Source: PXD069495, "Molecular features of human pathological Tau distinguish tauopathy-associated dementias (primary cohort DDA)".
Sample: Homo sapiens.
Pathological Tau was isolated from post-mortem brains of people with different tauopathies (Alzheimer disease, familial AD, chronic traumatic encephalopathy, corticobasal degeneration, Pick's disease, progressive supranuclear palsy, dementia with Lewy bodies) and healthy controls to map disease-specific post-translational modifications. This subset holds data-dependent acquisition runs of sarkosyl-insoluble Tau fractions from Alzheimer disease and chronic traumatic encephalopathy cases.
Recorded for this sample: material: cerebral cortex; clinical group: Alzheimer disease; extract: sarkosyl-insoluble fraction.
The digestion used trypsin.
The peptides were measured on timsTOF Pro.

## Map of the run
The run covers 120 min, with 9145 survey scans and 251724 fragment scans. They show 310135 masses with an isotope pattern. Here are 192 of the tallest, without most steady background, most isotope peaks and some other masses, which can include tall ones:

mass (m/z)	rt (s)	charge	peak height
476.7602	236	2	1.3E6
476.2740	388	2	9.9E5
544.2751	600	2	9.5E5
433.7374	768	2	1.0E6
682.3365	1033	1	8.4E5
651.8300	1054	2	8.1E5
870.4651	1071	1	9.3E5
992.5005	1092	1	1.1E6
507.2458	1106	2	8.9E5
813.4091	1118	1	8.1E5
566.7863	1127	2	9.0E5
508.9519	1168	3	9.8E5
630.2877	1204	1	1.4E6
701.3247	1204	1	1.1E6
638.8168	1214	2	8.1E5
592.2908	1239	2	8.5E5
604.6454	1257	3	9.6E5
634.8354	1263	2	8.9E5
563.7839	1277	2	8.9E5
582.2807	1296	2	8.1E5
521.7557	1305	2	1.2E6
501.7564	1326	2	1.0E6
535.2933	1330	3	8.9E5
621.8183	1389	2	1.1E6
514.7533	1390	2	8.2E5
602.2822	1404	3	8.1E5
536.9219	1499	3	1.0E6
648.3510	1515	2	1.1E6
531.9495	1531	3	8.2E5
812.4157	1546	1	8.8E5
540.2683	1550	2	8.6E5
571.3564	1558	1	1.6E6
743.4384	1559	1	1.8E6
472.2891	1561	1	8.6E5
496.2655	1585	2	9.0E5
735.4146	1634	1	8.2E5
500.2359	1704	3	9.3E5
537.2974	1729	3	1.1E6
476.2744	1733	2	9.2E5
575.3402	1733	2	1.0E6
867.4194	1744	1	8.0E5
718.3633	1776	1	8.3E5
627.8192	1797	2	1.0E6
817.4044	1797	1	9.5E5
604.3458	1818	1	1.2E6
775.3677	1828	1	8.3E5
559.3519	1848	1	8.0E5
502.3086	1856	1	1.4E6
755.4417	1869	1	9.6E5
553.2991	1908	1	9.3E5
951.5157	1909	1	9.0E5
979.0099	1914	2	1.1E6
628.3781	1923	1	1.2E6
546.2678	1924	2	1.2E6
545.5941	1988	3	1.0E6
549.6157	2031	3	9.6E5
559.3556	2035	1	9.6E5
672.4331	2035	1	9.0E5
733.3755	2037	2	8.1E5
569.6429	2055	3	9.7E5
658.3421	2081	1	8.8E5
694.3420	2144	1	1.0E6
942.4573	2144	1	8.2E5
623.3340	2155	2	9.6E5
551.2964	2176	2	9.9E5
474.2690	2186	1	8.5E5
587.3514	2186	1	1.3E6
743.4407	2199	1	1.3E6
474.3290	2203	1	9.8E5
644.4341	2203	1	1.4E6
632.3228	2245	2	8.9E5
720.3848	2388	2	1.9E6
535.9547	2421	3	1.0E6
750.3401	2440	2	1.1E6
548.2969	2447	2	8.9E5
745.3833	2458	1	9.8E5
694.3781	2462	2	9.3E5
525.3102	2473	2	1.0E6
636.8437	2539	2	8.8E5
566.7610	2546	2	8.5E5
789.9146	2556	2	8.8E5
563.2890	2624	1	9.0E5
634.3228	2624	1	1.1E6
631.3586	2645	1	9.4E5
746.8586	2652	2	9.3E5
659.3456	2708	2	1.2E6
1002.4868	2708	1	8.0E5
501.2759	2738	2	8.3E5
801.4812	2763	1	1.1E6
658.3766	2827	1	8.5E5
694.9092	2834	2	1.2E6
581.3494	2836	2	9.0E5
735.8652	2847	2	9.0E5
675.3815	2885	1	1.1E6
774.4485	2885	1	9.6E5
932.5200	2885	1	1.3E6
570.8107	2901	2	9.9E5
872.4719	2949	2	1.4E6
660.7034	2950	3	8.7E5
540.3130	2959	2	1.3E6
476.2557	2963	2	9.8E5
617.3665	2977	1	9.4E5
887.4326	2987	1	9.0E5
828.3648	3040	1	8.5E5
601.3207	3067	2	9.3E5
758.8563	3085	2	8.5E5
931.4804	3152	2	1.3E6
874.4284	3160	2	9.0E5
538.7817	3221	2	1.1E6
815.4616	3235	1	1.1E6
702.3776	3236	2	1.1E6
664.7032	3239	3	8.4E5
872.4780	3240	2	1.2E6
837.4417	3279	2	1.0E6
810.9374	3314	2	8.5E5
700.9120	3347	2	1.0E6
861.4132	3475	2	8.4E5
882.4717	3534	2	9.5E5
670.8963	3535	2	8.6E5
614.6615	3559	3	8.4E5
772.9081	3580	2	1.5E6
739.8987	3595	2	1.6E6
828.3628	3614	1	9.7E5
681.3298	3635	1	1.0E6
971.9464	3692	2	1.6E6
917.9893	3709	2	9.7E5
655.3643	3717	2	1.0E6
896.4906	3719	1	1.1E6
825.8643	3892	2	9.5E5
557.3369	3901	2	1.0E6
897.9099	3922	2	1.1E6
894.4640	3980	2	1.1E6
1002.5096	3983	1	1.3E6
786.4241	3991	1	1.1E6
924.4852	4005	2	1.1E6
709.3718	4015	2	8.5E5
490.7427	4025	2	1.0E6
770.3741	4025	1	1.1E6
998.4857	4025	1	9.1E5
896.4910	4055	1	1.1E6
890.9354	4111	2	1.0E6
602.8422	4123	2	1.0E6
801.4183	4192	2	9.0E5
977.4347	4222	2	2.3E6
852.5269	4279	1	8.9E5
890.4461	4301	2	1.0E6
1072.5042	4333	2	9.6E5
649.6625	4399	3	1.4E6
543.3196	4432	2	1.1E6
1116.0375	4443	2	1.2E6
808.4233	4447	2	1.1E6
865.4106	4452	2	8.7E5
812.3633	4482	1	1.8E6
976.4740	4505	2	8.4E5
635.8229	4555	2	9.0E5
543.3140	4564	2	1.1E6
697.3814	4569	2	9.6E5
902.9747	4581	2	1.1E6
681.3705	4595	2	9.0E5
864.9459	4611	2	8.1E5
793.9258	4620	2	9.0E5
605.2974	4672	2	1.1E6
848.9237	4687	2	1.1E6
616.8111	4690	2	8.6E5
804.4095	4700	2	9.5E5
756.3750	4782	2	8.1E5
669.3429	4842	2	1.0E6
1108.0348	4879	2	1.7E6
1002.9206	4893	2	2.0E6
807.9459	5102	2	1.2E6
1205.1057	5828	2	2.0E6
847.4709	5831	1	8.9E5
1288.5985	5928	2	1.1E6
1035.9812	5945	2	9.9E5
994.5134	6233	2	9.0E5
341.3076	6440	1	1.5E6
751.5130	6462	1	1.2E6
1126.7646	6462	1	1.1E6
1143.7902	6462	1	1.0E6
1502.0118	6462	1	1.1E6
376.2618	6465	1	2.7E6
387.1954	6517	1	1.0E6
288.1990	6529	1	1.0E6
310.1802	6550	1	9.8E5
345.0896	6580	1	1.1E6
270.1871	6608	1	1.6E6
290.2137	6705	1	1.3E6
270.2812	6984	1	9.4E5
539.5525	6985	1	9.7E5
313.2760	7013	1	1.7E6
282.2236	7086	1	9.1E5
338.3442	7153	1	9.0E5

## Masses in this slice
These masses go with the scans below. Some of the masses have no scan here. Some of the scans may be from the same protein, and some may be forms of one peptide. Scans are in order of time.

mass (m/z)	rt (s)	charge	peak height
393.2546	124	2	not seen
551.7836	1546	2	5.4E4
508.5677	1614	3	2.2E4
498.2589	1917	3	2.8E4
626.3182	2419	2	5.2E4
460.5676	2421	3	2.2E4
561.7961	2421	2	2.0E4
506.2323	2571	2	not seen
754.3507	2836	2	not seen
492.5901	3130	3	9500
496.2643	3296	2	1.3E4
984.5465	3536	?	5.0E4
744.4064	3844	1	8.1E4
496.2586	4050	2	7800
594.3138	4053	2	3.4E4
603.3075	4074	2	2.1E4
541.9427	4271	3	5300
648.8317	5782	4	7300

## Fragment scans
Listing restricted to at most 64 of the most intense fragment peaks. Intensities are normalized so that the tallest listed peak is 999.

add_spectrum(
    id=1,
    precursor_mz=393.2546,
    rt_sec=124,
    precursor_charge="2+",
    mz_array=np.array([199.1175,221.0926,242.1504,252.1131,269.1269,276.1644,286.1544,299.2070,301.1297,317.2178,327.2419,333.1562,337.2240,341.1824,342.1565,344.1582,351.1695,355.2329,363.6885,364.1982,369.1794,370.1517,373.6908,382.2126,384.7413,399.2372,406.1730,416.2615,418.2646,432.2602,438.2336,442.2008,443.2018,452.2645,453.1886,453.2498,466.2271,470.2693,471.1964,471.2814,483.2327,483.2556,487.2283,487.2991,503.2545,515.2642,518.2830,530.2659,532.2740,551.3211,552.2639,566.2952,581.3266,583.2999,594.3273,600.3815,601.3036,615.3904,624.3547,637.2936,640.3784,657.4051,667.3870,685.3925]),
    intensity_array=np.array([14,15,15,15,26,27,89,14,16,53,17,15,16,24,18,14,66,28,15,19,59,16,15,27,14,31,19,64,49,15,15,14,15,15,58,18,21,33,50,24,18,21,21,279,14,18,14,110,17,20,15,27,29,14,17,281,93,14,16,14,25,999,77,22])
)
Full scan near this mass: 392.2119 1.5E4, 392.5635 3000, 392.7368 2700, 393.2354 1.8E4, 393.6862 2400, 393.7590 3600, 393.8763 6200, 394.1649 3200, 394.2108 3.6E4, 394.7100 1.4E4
Annotation: 242.1504 = internal LQ; 286.1544 = y2-NH3; 299.2070 = b3; 355.2329 = internal GLAL; 384.7413 = prec-NH3(2+); 399.2372 = y3-NH3; 416.2615 = y3; 470.2693 = y4-NH3; 487.2991 = y4; 600.3815 = y5; 640.3784 = y6-NH3; 657.4051 = y6
Leading candidate: KGLALQR
Match probability: 0.95
Protein: Spectrin alpha chain, non-erythrocytic 1 (SPTAN1, Q13813)

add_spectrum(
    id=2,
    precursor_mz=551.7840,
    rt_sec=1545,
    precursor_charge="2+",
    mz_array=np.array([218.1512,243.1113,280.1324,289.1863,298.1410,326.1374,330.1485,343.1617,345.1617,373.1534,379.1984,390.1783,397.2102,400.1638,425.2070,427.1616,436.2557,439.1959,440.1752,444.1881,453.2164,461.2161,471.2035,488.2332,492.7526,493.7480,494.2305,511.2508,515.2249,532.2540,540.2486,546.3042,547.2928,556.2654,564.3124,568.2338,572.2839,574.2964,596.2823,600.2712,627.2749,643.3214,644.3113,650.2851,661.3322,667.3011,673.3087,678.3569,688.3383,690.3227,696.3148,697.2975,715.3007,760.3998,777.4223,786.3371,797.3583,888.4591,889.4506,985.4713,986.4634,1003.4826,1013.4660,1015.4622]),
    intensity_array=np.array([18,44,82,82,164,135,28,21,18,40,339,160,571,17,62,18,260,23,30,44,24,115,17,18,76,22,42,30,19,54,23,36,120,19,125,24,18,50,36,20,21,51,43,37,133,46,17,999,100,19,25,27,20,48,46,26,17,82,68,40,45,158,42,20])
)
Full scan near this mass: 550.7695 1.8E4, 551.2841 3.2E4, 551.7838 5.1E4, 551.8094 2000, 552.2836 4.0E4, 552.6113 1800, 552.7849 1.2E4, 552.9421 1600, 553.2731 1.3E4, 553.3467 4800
Annotation: 218.1512 = y2; 289.1863 = y3; 298.1410 = a3; 326.1374 = b3; 343.1617 = internal EVN; 390.1783 = internal NQF; 397.2102 = a4; 425.2070 = b4; 436.2557 = y4; 440.1752 = internal N(-nh3)EVN; 461.2161 = internal NQFA; 547.2928 = y5-NH3; 564.3124 = y5; 650.2851 = b6-NH3; 661.3322 = y6-NH3; 667.3011 = b6; 678.3569 = y6; 760.3998 = y7-NH3; 777.4223 = y7; 797.3583 = b7-NH3; 888.4591 = y8-H2O; 889.4506 = y8-NH3; 985.4713 = y9-H2O; 986.4634 = y9-NH3; 1003.4826 = y9
Leading candidate: VN(-nh3)EVNQFAAK
Match probability: 0.70
Protein: Spectrin alpha chain, non-erythrocytic 1 (SPTAN1, Q13813), if the peptide is right

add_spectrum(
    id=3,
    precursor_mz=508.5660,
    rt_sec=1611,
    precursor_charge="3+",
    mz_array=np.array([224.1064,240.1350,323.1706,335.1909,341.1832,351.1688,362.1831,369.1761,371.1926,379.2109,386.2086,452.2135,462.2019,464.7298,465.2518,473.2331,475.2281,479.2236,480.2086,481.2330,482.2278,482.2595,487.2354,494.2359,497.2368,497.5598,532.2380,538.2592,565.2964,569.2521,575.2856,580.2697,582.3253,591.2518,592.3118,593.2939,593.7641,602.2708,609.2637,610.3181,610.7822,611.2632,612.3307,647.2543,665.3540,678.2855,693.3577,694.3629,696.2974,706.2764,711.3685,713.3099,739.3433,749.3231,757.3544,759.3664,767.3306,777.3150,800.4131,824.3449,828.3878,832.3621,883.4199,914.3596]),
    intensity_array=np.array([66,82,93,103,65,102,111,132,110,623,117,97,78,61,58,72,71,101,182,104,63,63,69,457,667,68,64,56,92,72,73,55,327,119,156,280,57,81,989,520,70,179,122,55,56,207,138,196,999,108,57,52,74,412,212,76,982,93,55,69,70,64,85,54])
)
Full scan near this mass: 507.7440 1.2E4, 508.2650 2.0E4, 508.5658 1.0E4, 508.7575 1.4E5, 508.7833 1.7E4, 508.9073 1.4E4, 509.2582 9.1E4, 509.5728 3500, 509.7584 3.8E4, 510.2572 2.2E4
Annotation: 240.1350 = b2; 341.1832 = a3; 351.1688 = b3-H2O; 362.1831 = y3-NH3; 369.1761 = b3; 371.1926 = internal EQL; 379.2109 = y3; 479.2236 = b4-H2O; 480.2086 = b4-NH3; 487.2354 = prec-CH4SO(3+); 494.2359 = y4; 497.2368 = b4; 569.2521 = y10-H2O(2+); 582.3253 = a5; 591.2518 = y5-H2O; 592.3118 = b5-H2O; 593.2939 = b5-NH3; 609.2637 = y5; 610.3181 = b5; 678.2855 = y6-H2O; 693.3577 = b6-CH4SO; 696.2974 = y6; 739.3433 = b6-H2O; 749.3231 = y7-H2O; 757.3544 = b6; 767.3306 = y7; 828.3878 = b7; 914.3596 = y8
Leading candidate: (pyro)-EKEQLM(ox)ASDDFGR
Match probability: 0.70
Protein: Spectrin alpha chain, non-erythrocytic 1 (SPTAN1, Q13813), if the peptide is right

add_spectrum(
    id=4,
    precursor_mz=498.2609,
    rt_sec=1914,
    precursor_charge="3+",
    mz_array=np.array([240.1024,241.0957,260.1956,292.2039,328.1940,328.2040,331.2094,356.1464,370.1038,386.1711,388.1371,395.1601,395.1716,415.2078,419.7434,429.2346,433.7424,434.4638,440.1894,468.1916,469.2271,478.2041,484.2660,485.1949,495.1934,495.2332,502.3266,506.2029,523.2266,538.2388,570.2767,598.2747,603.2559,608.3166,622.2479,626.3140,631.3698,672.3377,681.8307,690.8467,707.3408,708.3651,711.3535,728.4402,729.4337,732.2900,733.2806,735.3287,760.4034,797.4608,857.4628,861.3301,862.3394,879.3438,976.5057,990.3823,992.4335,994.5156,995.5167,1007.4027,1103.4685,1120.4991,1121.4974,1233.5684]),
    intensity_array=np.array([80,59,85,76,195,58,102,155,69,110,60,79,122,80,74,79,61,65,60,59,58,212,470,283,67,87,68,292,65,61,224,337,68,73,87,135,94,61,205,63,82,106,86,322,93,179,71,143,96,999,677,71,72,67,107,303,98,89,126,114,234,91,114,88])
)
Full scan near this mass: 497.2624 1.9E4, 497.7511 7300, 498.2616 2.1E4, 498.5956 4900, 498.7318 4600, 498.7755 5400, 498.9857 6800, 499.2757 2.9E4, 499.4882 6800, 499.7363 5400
Annotation: 260.1956 = y2; 356.1464 = internal PEE; 388.1371 = internal EEE; 429.2346 = y7(2+); 502.3266 = y4; 523.2266 = internal QEQH; 598.2747 = internal PEEEL; 626.3140 = y10(2+); 631.3698 = y5; 681.8307 = y11-NH3(2+); 711.3535 = internal PEEELI; 760.4034 = y6; 857.4628 = y7; 976.5057 = y8-H2O; 994.5156 = y8; 1103.4685 = b9-NH3; 1120.4991 = b9; 1121.4974 = b9 13C; 1233.5684 = b10
Leading candidate: IQEQHPEEELIK
Match probability: 0.99
Protein: Spectrin alpha chain, non-erythrocytic 1 (SPTAN1, Q13813)

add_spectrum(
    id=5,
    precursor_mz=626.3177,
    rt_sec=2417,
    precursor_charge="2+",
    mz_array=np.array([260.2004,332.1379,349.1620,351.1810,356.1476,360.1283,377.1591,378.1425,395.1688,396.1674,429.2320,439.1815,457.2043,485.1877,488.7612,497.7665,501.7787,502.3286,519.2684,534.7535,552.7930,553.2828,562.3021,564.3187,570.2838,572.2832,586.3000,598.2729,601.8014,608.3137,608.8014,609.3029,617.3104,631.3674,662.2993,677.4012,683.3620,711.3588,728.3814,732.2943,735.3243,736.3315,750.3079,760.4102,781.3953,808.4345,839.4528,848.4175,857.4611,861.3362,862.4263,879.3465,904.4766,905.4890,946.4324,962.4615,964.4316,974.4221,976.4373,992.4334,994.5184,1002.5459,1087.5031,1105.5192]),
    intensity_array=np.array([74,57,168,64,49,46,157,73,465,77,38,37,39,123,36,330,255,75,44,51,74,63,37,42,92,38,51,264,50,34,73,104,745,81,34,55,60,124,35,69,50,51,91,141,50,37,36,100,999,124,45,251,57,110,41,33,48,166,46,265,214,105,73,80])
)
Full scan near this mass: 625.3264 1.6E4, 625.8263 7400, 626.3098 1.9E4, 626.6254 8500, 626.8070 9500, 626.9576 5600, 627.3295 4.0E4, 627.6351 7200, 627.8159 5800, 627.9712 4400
Relative to scan 4, this peptide measures about 241.14 Da lighter. Recurring here: scan 4's y2, y4, y5, y6, y7, y7(2+) and y8. Shifted by that mass: that scan's b9 to 879.3465 (b7 here), b10 to 992.4334 (b8 here).
Annotation: 260.2004 = y2; 356.1476 = internal PEE; 377.1591 = b3-H2O; 378.1425 = b3-NH3; 395.1688 = b3; 429.2320 = y7(2+); 485.1877 = internal PEEE; 488.7612 = y8-H2O(2+); 497.7665 = y8(2+); 502.3286 = y4; 552.7930 = y9-H2O(2+); 553.2828 = y9-NH3(2+); 598.2729 = internal PEEEL; 617.3104 = prec-H2O(2+); 631.3674 = y5; 711.3588 = internal PEEELI; 732.2943 = b6-H2O; 750.3079 = b6; 760.4102 = y6; 839.4528 = y7-H2O; 857.4611 = y7; 861.3362 = b7-H2O; 879.3465 = b7; 974.4221 = b8-H2O; 992.4334 = b8; 994.5184 = y8; 1087.5031 = b9-H2O; 1105.5192 = b9
Leading candidate: EQHPEEELIK
Match probability: 0.99
Protein: Spectrin alpha chain, non-erythrocytic 1 (SPTAN1, Q13813)

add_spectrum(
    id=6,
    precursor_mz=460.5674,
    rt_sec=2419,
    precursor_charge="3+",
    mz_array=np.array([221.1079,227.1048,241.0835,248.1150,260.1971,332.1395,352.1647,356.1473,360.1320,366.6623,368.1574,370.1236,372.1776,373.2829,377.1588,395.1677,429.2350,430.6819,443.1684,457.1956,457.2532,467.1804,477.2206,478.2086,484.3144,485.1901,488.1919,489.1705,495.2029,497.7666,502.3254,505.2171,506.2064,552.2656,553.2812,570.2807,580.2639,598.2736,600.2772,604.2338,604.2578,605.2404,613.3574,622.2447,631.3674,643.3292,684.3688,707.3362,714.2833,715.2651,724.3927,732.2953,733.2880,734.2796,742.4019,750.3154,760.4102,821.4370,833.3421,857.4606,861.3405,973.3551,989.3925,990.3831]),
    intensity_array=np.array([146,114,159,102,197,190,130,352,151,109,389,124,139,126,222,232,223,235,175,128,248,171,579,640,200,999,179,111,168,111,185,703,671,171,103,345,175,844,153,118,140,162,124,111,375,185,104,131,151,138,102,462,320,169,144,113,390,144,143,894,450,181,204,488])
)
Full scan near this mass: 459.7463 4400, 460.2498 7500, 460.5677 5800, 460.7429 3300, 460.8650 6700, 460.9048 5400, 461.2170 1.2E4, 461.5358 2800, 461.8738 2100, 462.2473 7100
Compared with scan 4, the neutral mass is about 113.08 Da lighter. Recurring here: scan 4's y2, y4, y5, y6, y7 and y7(2+).
Annotation: 227.1048 = internal PE; 241.0835 = b2-NH3; 260.1971 = y2; 356.1473 = internal PEE; 368.1574 = b3-H2O; 372.1776 = internal EEL; 373.2829 = y3; 377.1588 = internal EQH-H2O; 395.1677 = internal EQH; 429.2350 = y7(2+); 430.6819 = b7-H2O(2+); 484.3144 = y4-H2O; 485.1901 = internal PEEE; 495.2029 = b8-H2O(2+); 497.7666 = y8(2+); 502.3254 = y4; 505.2171 = b4-H2O; 506.2064 = b4-NH3; 553.2812 = y9-NH3(2+); 598.2736 = internal PEEEL; 613.3574 = y5-H2O; 631.3674 = y5; 732.2953 = b6-NH3; 742.4019 = y6-H2O; 760.4102 = y6; 857.4606 = y7; 861.3405 = b7-NH3; 989.3925 = b8-H2O; 990.3831 = b8-NH3
Leading candidate: QEQHPEEELIK
Match probability: 0.99
Protein: Spectrin alpha chain, non-erythrocytic 1 (SPTAN1, Q13813)

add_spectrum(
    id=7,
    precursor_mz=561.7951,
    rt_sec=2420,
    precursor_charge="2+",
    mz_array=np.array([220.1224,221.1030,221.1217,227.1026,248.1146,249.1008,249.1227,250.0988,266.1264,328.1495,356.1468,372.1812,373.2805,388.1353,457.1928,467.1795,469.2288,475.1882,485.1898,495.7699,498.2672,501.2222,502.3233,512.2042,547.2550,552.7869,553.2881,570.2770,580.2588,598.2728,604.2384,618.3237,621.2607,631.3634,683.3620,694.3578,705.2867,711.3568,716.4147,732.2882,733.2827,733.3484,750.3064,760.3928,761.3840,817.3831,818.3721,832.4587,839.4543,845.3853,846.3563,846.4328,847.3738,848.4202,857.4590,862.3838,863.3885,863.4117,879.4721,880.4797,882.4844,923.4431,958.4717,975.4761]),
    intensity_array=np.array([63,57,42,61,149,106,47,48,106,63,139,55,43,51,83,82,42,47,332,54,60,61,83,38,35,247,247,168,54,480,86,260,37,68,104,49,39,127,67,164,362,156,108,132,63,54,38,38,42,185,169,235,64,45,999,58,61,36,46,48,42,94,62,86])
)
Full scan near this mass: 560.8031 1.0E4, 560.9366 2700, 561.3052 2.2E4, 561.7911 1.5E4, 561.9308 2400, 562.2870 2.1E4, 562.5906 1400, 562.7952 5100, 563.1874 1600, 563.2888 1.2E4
Relative to scan 5, the neutral mass is about 129.05 Da lighter. The peaks in common include that scan's y4, y5 and y7. Moved by the same mass: scan 5's b3 to 266.1264 (b2 here), b6 to 621.2607 (b5 here), b7 to 750.3064 (b6 here), b8 to 863.3885 (b7 here).
Annotation: 227.1026 = internal PE; 248.1146 = b2-H2O; 249.1008 = b2-NH3; 266.1264 = b2; 356.1468 = internal PEE; 373.2805 = y3; 388.1353 = internal EEE; 475.1882 = b4-NH3; 485.1898 = internal PEEE; 501.2222 = internal EEEL; 502.3233 = y4; 552.7869 = prec-H2O(2+); 553.2881 = prec-H2O(2+) 13C; 598.2728 = internal PEEEL; 604.2384 = b5-NH3; 621.2607 = b5; 631.3634 = y5; 711.3568 = internal PEEELI; 732.2882 = b6-H2O; 733.2827 = b6-NH3; 750.3064 = b6; 839.4543 = y7-H2O; 845.3853 = b7-H2O; 846.3563 = b7-NH3; 857.4590 = y7; 863.3885 = b7; 958.4717 = b8-H2O
Leading candidate: QHPEEELIK
Match probability: 0.99
Protein: Spectrin alpha chain, non-erythrocytic 1 (SPTAN1, Q13813)

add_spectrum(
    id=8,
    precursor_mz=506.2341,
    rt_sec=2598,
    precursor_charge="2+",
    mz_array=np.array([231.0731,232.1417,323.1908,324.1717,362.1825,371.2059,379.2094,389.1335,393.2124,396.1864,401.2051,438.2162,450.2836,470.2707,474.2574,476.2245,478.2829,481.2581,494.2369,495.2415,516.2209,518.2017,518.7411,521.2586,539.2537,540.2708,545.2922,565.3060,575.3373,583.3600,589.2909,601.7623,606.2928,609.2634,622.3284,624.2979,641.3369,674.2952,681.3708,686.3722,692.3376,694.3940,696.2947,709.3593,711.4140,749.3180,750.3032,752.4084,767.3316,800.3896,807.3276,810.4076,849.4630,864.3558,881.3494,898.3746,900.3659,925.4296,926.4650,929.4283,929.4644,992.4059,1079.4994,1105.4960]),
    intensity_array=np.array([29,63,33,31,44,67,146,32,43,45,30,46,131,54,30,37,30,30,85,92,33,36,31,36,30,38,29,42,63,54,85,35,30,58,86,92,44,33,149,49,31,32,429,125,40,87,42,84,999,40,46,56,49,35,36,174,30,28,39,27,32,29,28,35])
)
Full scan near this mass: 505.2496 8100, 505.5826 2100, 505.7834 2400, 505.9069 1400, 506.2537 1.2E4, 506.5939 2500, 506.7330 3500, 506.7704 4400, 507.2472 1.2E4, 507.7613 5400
Annotation: 232.1417 = y2; 362.1825 = y3-NH3; 379.2094 = y3; 389.1335 = internal ASDD; 476.2245 = y4-H2O; 494.2369 = y4; 609.2634 = y5; 696.2947 = y6; 749.3180 = y7-H2O; 750.3032 = y7-NH3; 767.3316 = y7; 881.3494 = y8-NH3; 898.3746 = y8
Leading candidate: LMASDDFGR
Match probability: 0.99
Protein: Spectrin alpha chain, non-erythrocytic 1 (SPTAN1, Q13813)

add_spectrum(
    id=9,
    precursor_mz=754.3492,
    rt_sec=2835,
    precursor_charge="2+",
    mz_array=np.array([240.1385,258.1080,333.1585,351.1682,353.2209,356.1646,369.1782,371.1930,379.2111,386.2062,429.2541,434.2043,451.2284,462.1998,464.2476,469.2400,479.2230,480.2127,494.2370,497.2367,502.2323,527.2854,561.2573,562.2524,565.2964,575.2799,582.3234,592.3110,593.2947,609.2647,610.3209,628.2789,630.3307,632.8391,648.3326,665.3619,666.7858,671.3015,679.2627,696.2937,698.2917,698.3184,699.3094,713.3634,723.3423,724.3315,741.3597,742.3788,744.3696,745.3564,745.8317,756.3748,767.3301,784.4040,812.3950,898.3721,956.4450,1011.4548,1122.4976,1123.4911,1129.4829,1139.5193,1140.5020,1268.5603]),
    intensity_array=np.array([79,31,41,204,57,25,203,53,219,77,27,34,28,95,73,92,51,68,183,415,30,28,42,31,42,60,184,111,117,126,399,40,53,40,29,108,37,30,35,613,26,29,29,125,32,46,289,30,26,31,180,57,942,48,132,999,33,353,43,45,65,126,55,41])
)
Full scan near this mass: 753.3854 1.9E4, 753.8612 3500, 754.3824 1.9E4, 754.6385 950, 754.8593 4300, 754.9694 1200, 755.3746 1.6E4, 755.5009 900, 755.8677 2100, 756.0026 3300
Against scan 8, the neutral mass is about 496.23 Da heavier. Recurring here: scan 8's y3, y4, y5, y6, y7 and y8.
Annotation: 240.1385 = b2; 258.1080 = internal EQ; 351.1682 = b3-H2O; 369.1782 = b3; 371.1930 = internal EQL; 379.2111 = y3; 386.2062 = internal KEQ; 469.2400 = a4; 479.2230 = b4-H2O; 480.2127 = b4-NH3; 494.2370 = y4; 497.2367 = b4; 502.2323 = internal EQLM; 561.2573 = y10-H2O(2+); 582.3234 = a5; 592.3110 = b5-H2O; 593.2947 = b5-NH3; 609.2647 = y5; 610.3209 = b5; 679.2627 = y6-NH3; 696.2937 = y6; 713.3634 = a6; 723.3423 = b6-H2O; 724.3315 = b6-NH3; 741.3597 = b6; 745.8317 = prec-NH3(2+); 767.3301 = y7; 784.4040 = a7; 812.3950 = b7; 898.3721 = y8; 1011.4548 = y9; 1122.4976 = y10-NH3; 1123.4911 = y10-NH3 13C; 1129.4829 = b10; 1139.5193 = y10; 1268.5603 = y11
Leading candidate: (pyro)-EKEQLMASDDFGR
Match probability: 0.70
Protein: Spectrin alpha chain, non-erythrocytic 1 (SPTAN1, Q13813), if the peptide is right

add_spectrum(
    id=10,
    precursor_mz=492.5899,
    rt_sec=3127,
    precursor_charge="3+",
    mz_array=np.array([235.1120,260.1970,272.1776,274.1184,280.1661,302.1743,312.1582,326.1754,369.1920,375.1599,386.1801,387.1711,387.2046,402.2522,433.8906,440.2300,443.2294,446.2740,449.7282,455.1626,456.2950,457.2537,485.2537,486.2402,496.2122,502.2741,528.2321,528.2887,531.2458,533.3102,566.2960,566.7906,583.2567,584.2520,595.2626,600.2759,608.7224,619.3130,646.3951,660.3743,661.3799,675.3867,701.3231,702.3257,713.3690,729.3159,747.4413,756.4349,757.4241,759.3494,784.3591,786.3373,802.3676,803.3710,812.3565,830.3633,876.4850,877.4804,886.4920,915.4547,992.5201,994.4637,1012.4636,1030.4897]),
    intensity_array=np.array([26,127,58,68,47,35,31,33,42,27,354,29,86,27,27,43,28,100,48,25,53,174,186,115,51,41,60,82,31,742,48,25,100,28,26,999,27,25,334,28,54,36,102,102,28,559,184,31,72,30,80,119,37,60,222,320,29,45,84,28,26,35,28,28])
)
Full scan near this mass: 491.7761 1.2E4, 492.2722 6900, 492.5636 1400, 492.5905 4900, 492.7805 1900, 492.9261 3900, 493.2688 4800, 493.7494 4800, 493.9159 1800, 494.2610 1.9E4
Annotation: 260.1970 = y2; 274.1184 = internal SW; 302.1743 = internal TIS; 369.1920 = internal ISW-H2O; 386.1801 = b3; 387.2046 = internal ISW; 446.2740 = y3; 457.2537 = a4; 485.2537 = b4; 533.3102 = y4; 583.2567 = b5-NH3; 600.2759 = b5; 646.3951 = y5; 701.3231 = a6; 729.3159 = b6; 747.4413 = y6; 802.3676 = a7; 812.3565 = b7-H2O; 830.3633 = b7; 876.4850 = y7; 1012.4636 = b9-H2O; 1030.4897 = b9
Leading candidate: NRDVDETISWIK
Match probability: 0.99
Protein: Spectrin alpha chain, non-erythrocytic 1 (SPTAN1, Q13813)

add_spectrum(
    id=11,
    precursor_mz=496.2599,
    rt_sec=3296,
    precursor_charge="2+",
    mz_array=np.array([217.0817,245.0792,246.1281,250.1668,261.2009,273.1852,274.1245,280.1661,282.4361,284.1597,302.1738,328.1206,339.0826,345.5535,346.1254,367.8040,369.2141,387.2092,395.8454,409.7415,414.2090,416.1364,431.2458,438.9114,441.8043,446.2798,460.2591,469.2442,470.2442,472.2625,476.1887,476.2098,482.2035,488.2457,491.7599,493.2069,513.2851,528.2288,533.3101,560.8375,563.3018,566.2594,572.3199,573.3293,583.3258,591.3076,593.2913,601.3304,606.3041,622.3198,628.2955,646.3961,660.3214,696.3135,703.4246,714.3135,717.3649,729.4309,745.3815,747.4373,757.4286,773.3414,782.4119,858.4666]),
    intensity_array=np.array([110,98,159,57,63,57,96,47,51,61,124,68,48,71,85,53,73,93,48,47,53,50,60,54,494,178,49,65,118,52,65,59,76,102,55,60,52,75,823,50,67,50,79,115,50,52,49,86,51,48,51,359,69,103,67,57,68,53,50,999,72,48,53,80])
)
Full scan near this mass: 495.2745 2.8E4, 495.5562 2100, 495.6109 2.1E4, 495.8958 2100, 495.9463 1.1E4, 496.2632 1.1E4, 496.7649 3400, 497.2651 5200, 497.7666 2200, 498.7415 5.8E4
Relative to scan 10, the neutral mass is about 484.24 Da lighter. Shared peaks include that scan's y3, y4, y5 and y6. Shifted by that mass: scan 10's b6 to 245.0792 (b2 here), b7 to 346.1254 (b3 here).
Annotation: 217.0817 = a2; 245.0792 = b2; 284.1597 = internal TIS-H2O; 302.1738 = internal TIS; 346.1254 = b3; 446.2798 = y3; 528.2288 = b5-H2O; 533.3101 = y4; 646.3961 = y5; 714.3135 = b6-H2O; 729.4309 = y6-H2O; 747.4373 = y6; 858.4666 = y7-H2O
Leading candidate: DETISWIK
Match probability: 0.95
Protein: Spectrin alpha chain, non-erythrocytic 1 (SPTAN1, Q13813)

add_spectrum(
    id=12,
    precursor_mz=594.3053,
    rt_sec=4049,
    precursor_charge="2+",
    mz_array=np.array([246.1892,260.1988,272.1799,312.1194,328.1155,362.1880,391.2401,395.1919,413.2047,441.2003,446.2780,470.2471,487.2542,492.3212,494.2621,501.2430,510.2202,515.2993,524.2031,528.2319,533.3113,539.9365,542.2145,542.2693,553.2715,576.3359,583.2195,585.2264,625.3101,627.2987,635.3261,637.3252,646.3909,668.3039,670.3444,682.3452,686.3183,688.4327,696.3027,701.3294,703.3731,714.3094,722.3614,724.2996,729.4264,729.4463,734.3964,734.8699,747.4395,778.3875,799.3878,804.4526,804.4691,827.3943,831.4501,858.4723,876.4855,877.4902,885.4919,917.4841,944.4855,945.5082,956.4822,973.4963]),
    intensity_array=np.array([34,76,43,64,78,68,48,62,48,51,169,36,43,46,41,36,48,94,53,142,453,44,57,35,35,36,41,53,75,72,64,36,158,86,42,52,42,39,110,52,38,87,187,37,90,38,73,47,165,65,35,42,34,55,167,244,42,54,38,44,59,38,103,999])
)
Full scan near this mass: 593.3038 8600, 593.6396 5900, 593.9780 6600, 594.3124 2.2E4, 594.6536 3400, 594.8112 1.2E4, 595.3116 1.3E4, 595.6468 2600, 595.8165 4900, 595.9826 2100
Against scan 11, the neutral mass is about 196.09 Da heavier. Recurring here: that scan's y3, y4, y5 and y6. Shifted by that mass: scan 11's b3 to 542.2145 (b5 here).
Annotation: 260.1988 = y2; 312.1194 = b3; 328.1155 = internal D(-h2o)ET; 441.2003 = internal D(-h2o)ETI; 446.2780 = y3; 487.2542 = y8(2+); 515.2993 = y4-H2O; 524.2031 = b5-H2O; 533.3113 = y4; 542.2145 = b5; 646.3909 = y5; 729.4264 = y6-H2O; 747.4395 = y6; 858.4723 = y7-H2O; 876.4855 = y7; 956.4822 = y8-NH3; 973.4963 = y8
Leading candidate: DVD(-h2o)ETISWIK
Match probability: 0.85
Protein: Spectrin alpha chain, non-erythrocytic 1 (SPTAN1, Q13813)

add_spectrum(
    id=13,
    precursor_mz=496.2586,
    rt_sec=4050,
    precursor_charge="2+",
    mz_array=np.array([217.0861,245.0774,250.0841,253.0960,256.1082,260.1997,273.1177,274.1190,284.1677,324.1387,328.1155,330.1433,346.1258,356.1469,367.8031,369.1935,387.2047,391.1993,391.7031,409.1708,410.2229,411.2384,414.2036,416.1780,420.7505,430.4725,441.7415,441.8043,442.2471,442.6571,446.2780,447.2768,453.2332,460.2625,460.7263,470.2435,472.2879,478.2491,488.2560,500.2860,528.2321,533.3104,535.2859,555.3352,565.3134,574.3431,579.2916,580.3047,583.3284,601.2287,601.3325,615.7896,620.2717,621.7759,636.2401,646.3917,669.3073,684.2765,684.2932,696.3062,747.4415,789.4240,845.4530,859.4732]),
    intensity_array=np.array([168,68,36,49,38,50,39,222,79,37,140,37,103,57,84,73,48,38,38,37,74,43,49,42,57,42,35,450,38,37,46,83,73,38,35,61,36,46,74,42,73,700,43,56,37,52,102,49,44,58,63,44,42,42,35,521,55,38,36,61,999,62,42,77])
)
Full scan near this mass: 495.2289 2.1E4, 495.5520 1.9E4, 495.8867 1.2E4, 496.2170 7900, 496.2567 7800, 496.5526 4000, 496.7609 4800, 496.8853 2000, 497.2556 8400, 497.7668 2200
The same precursor as scan 11, but 13 min later. Shared peaks include that scan's b2, b3, y3, y4, y5 and y6.
Annotation: 217.0861 = a2; 245.0774 = b2; 256.1082 = internal SW-H2O; 260.1997 = y2; 274.1190 = internal SW; 328.1155 = b3-H2O; 346.1258 = b3; 369.1935 = internal ISW-H2O; 387.2047 = internal ISW; 446.2780 = y3; 488.2560 = internal TISW; 500.2860 = internal ISWI; 528.2321 = b5-H2O; 533.3104 = y4; 646.3917 = y5; 747.4415 = y6
Leading candidate: DETISWIK
Match probability: 0.99
Protein: Spectrin alpha chain, non-erythrocytic 1 (SPTAN1, Q13813)

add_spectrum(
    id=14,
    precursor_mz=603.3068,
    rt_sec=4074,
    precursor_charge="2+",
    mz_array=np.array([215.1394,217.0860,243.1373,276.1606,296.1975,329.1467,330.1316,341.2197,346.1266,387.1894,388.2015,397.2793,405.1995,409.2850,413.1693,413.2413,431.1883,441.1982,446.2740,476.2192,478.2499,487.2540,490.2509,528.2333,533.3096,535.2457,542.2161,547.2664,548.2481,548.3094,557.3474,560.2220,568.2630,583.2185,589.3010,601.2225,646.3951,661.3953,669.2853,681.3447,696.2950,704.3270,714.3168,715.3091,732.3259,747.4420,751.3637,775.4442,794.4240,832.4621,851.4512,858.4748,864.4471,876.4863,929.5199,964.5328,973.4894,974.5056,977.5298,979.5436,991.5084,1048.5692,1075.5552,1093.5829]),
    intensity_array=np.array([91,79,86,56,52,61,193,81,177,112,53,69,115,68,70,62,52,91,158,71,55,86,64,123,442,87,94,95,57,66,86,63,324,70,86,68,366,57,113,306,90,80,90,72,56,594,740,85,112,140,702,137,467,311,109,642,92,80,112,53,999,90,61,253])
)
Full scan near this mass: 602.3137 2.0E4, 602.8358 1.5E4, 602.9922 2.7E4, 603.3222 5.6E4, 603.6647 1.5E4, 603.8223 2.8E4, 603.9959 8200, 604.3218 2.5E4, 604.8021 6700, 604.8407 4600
Compared with scan 12, the neutral mass is about 18.00 Da heavier. Shared peaks include scan 12's y3, y4, y5, y6 and y7. Shifted by that mass: that scan's b3 to 330.1316, b5 to 560.2220, y8 to 991.5084.
Annotation: 330.1316 = b3; 346.1266 = internal DET; 446.2740 = y3; 487.2540 = y8-H2O(2+); 533.3096 = y4; 542.2161 = b5-H2O; 560.2220 = b5; 646.3951 = y5; 747.4420 = y6; 858.4748 = y7-H2O; 876.4863 = y7; 991.5084 = y8
Leading candidate: DVDETISWIK
Match probability: 0.99
Protein: Spectrin alpha chain, non-erythrocytic 1 (SPTAN1, Q13813)

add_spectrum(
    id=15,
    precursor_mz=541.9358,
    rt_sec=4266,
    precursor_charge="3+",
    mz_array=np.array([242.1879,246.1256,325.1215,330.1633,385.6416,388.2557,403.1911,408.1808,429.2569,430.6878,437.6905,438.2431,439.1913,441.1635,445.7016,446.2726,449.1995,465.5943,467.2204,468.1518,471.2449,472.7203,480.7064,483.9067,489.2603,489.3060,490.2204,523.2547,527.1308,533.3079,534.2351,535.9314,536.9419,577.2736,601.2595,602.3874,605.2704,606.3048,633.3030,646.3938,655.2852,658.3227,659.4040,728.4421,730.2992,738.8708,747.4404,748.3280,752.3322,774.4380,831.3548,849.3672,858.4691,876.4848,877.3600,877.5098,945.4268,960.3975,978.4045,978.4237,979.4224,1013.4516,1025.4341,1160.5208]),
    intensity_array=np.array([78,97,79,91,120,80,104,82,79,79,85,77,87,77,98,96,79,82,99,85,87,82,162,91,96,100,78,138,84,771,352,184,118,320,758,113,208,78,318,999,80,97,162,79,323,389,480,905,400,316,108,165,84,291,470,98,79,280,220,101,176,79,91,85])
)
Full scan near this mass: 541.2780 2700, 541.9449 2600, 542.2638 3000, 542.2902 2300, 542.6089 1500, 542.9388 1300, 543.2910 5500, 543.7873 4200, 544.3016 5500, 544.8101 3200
Relative to scan 10, this peptide measures about 148.04 Da heavier. Shared peaks include that scan's y3, y4, y5, y6 and y7. Shifted by that mass: scan 10's b4 to 633.3030 (b5 here), b5 to 748.3280 (b6 here), b6 to 877.3600 (b7 here).
Annotation: 242.1879 = y2-H2O; 429.2569 = y3-NH3; 439.1913 = b7(2+); 446.2726 = y3; 480.7064 = b8-H2O(2+); 533.3079 = y4; 534.2351 = b4; 535.9314 = prec-H2O(3+); 633.3030 = b5; 646.3938 = y5; 738.8708 = y12(2+); 747.4404 = y6; 748.3280 = b6; 858.4691 = y7-H2O; 876.4848 = y7; 877.3600 = b7; 960.3975 = b8-H2O; 978.4237 = b8; 1160.5208 = b10-H2O
Leading candidate: FN(deam)RDVDETISWIK
Match probability: 0.95
Protein: Spectrin alpha chain, non-erythrocytic 1 (SPTAN1, Q13813)

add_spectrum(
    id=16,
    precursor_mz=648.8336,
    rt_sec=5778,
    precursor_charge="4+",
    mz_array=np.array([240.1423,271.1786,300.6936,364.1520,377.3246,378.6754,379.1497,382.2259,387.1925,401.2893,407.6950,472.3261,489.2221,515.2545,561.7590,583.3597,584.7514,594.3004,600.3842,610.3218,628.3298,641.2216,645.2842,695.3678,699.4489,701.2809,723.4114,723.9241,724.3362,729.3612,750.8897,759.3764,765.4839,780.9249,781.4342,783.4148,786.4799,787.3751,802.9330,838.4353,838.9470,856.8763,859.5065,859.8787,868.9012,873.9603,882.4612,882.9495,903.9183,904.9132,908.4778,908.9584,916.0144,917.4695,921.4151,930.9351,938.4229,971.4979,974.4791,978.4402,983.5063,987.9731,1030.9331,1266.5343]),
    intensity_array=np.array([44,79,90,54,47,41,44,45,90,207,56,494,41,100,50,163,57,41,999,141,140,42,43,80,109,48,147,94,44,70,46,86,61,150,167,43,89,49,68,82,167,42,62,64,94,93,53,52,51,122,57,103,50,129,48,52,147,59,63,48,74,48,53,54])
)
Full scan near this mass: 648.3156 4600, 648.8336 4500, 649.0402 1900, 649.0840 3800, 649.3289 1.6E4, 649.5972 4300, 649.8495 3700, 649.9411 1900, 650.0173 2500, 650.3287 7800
Annotation: 271.1786 = y2-NH3; 300.6936 = y5(2+); 387.1925 = b3; 401.2893 = y3; 472.3261 = y4; 515.2545 = b4; 583.3597 = y5-NH3; 600.3842 = y5; 610.3218 = b5-H2O; 628.3298 = b5; 699.4489 = y6; 723.4114 = y13(2+); 759.3764 = b6; 780.9249 = y14(2+); 786.4799 = y7; 838.4353 = y15(2+); 859.8787 = b15-NH3(2+); 903.9183 = b16(2+); 908.4778 = y17-H2O(2+); 908.9584 = y17-NH3(2+); 917.4695 = y17(2+); 938.4229 = b17-H2O(2+); 974.4791 = y18-NH3(2+); 987.9731 = b18-H2O(2+)
Leading candidate: EKEQLMASDDFGRDLASVQALLR
Match probability: 0.99
Protein: Spectrin alpha chain, non-erythrocytic 1 (SPTAN1, Q13813)

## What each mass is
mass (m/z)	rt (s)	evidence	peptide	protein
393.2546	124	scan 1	KGLALQR	SPTAN1
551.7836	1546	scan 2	VN(-nh3)EVNQFAAK (uncertain)	SPTAN1, if the peptide is right
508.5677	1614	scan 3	(pyro)-EKEQLM(ox)ASDDFGR (uncertain)	SPTAN1, if the peptide is right
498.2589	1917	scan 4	IQEQHPEEELIK	SPTAN1
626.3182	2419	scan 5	EQHPEEELIK	SPTAN1
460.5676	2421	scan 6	QEQHPEEELIK	SPTAN1
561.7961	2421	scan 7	QHPEEELIK	SPTAN1
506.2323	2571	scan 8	LMASDDFGR	SPTAN1
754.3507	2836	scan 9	(pyro)-EKEQLMASDDFGR (uncertain)	SPTAN1, if the peptide is right
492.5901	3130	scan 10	NRDVDETISWIK	SPTAN1
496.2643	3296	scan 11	DETISWIK	SPTAN1
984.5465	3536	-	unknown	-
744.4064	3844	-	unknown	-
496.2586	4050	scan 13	DETISWIK	SPTAN1
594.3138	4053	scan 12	DVD(-h2o)ETISWIK	SPTAN1
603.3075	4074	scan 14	DVDETISWIK	SPTAN1
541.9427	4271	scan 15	FN(deam)RDVDETISWIK	SPTAN1
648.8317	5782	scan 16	EKEQLMASDDFGRDLASVQALLR	SPTAN1

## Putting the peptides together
- Scans 1, 4, 5, 6, 7, 8, 10, 11, 12, 13, 14, 15 and 16: 11 peptides of Spectrin alpha chain, non-erythrocytic 1 (SPTAN1, Q13813). These scans cover residues 216-227, 241-247 and 260-295 of its 2472 residues. Scans 2, 3 and 9 may belong here too.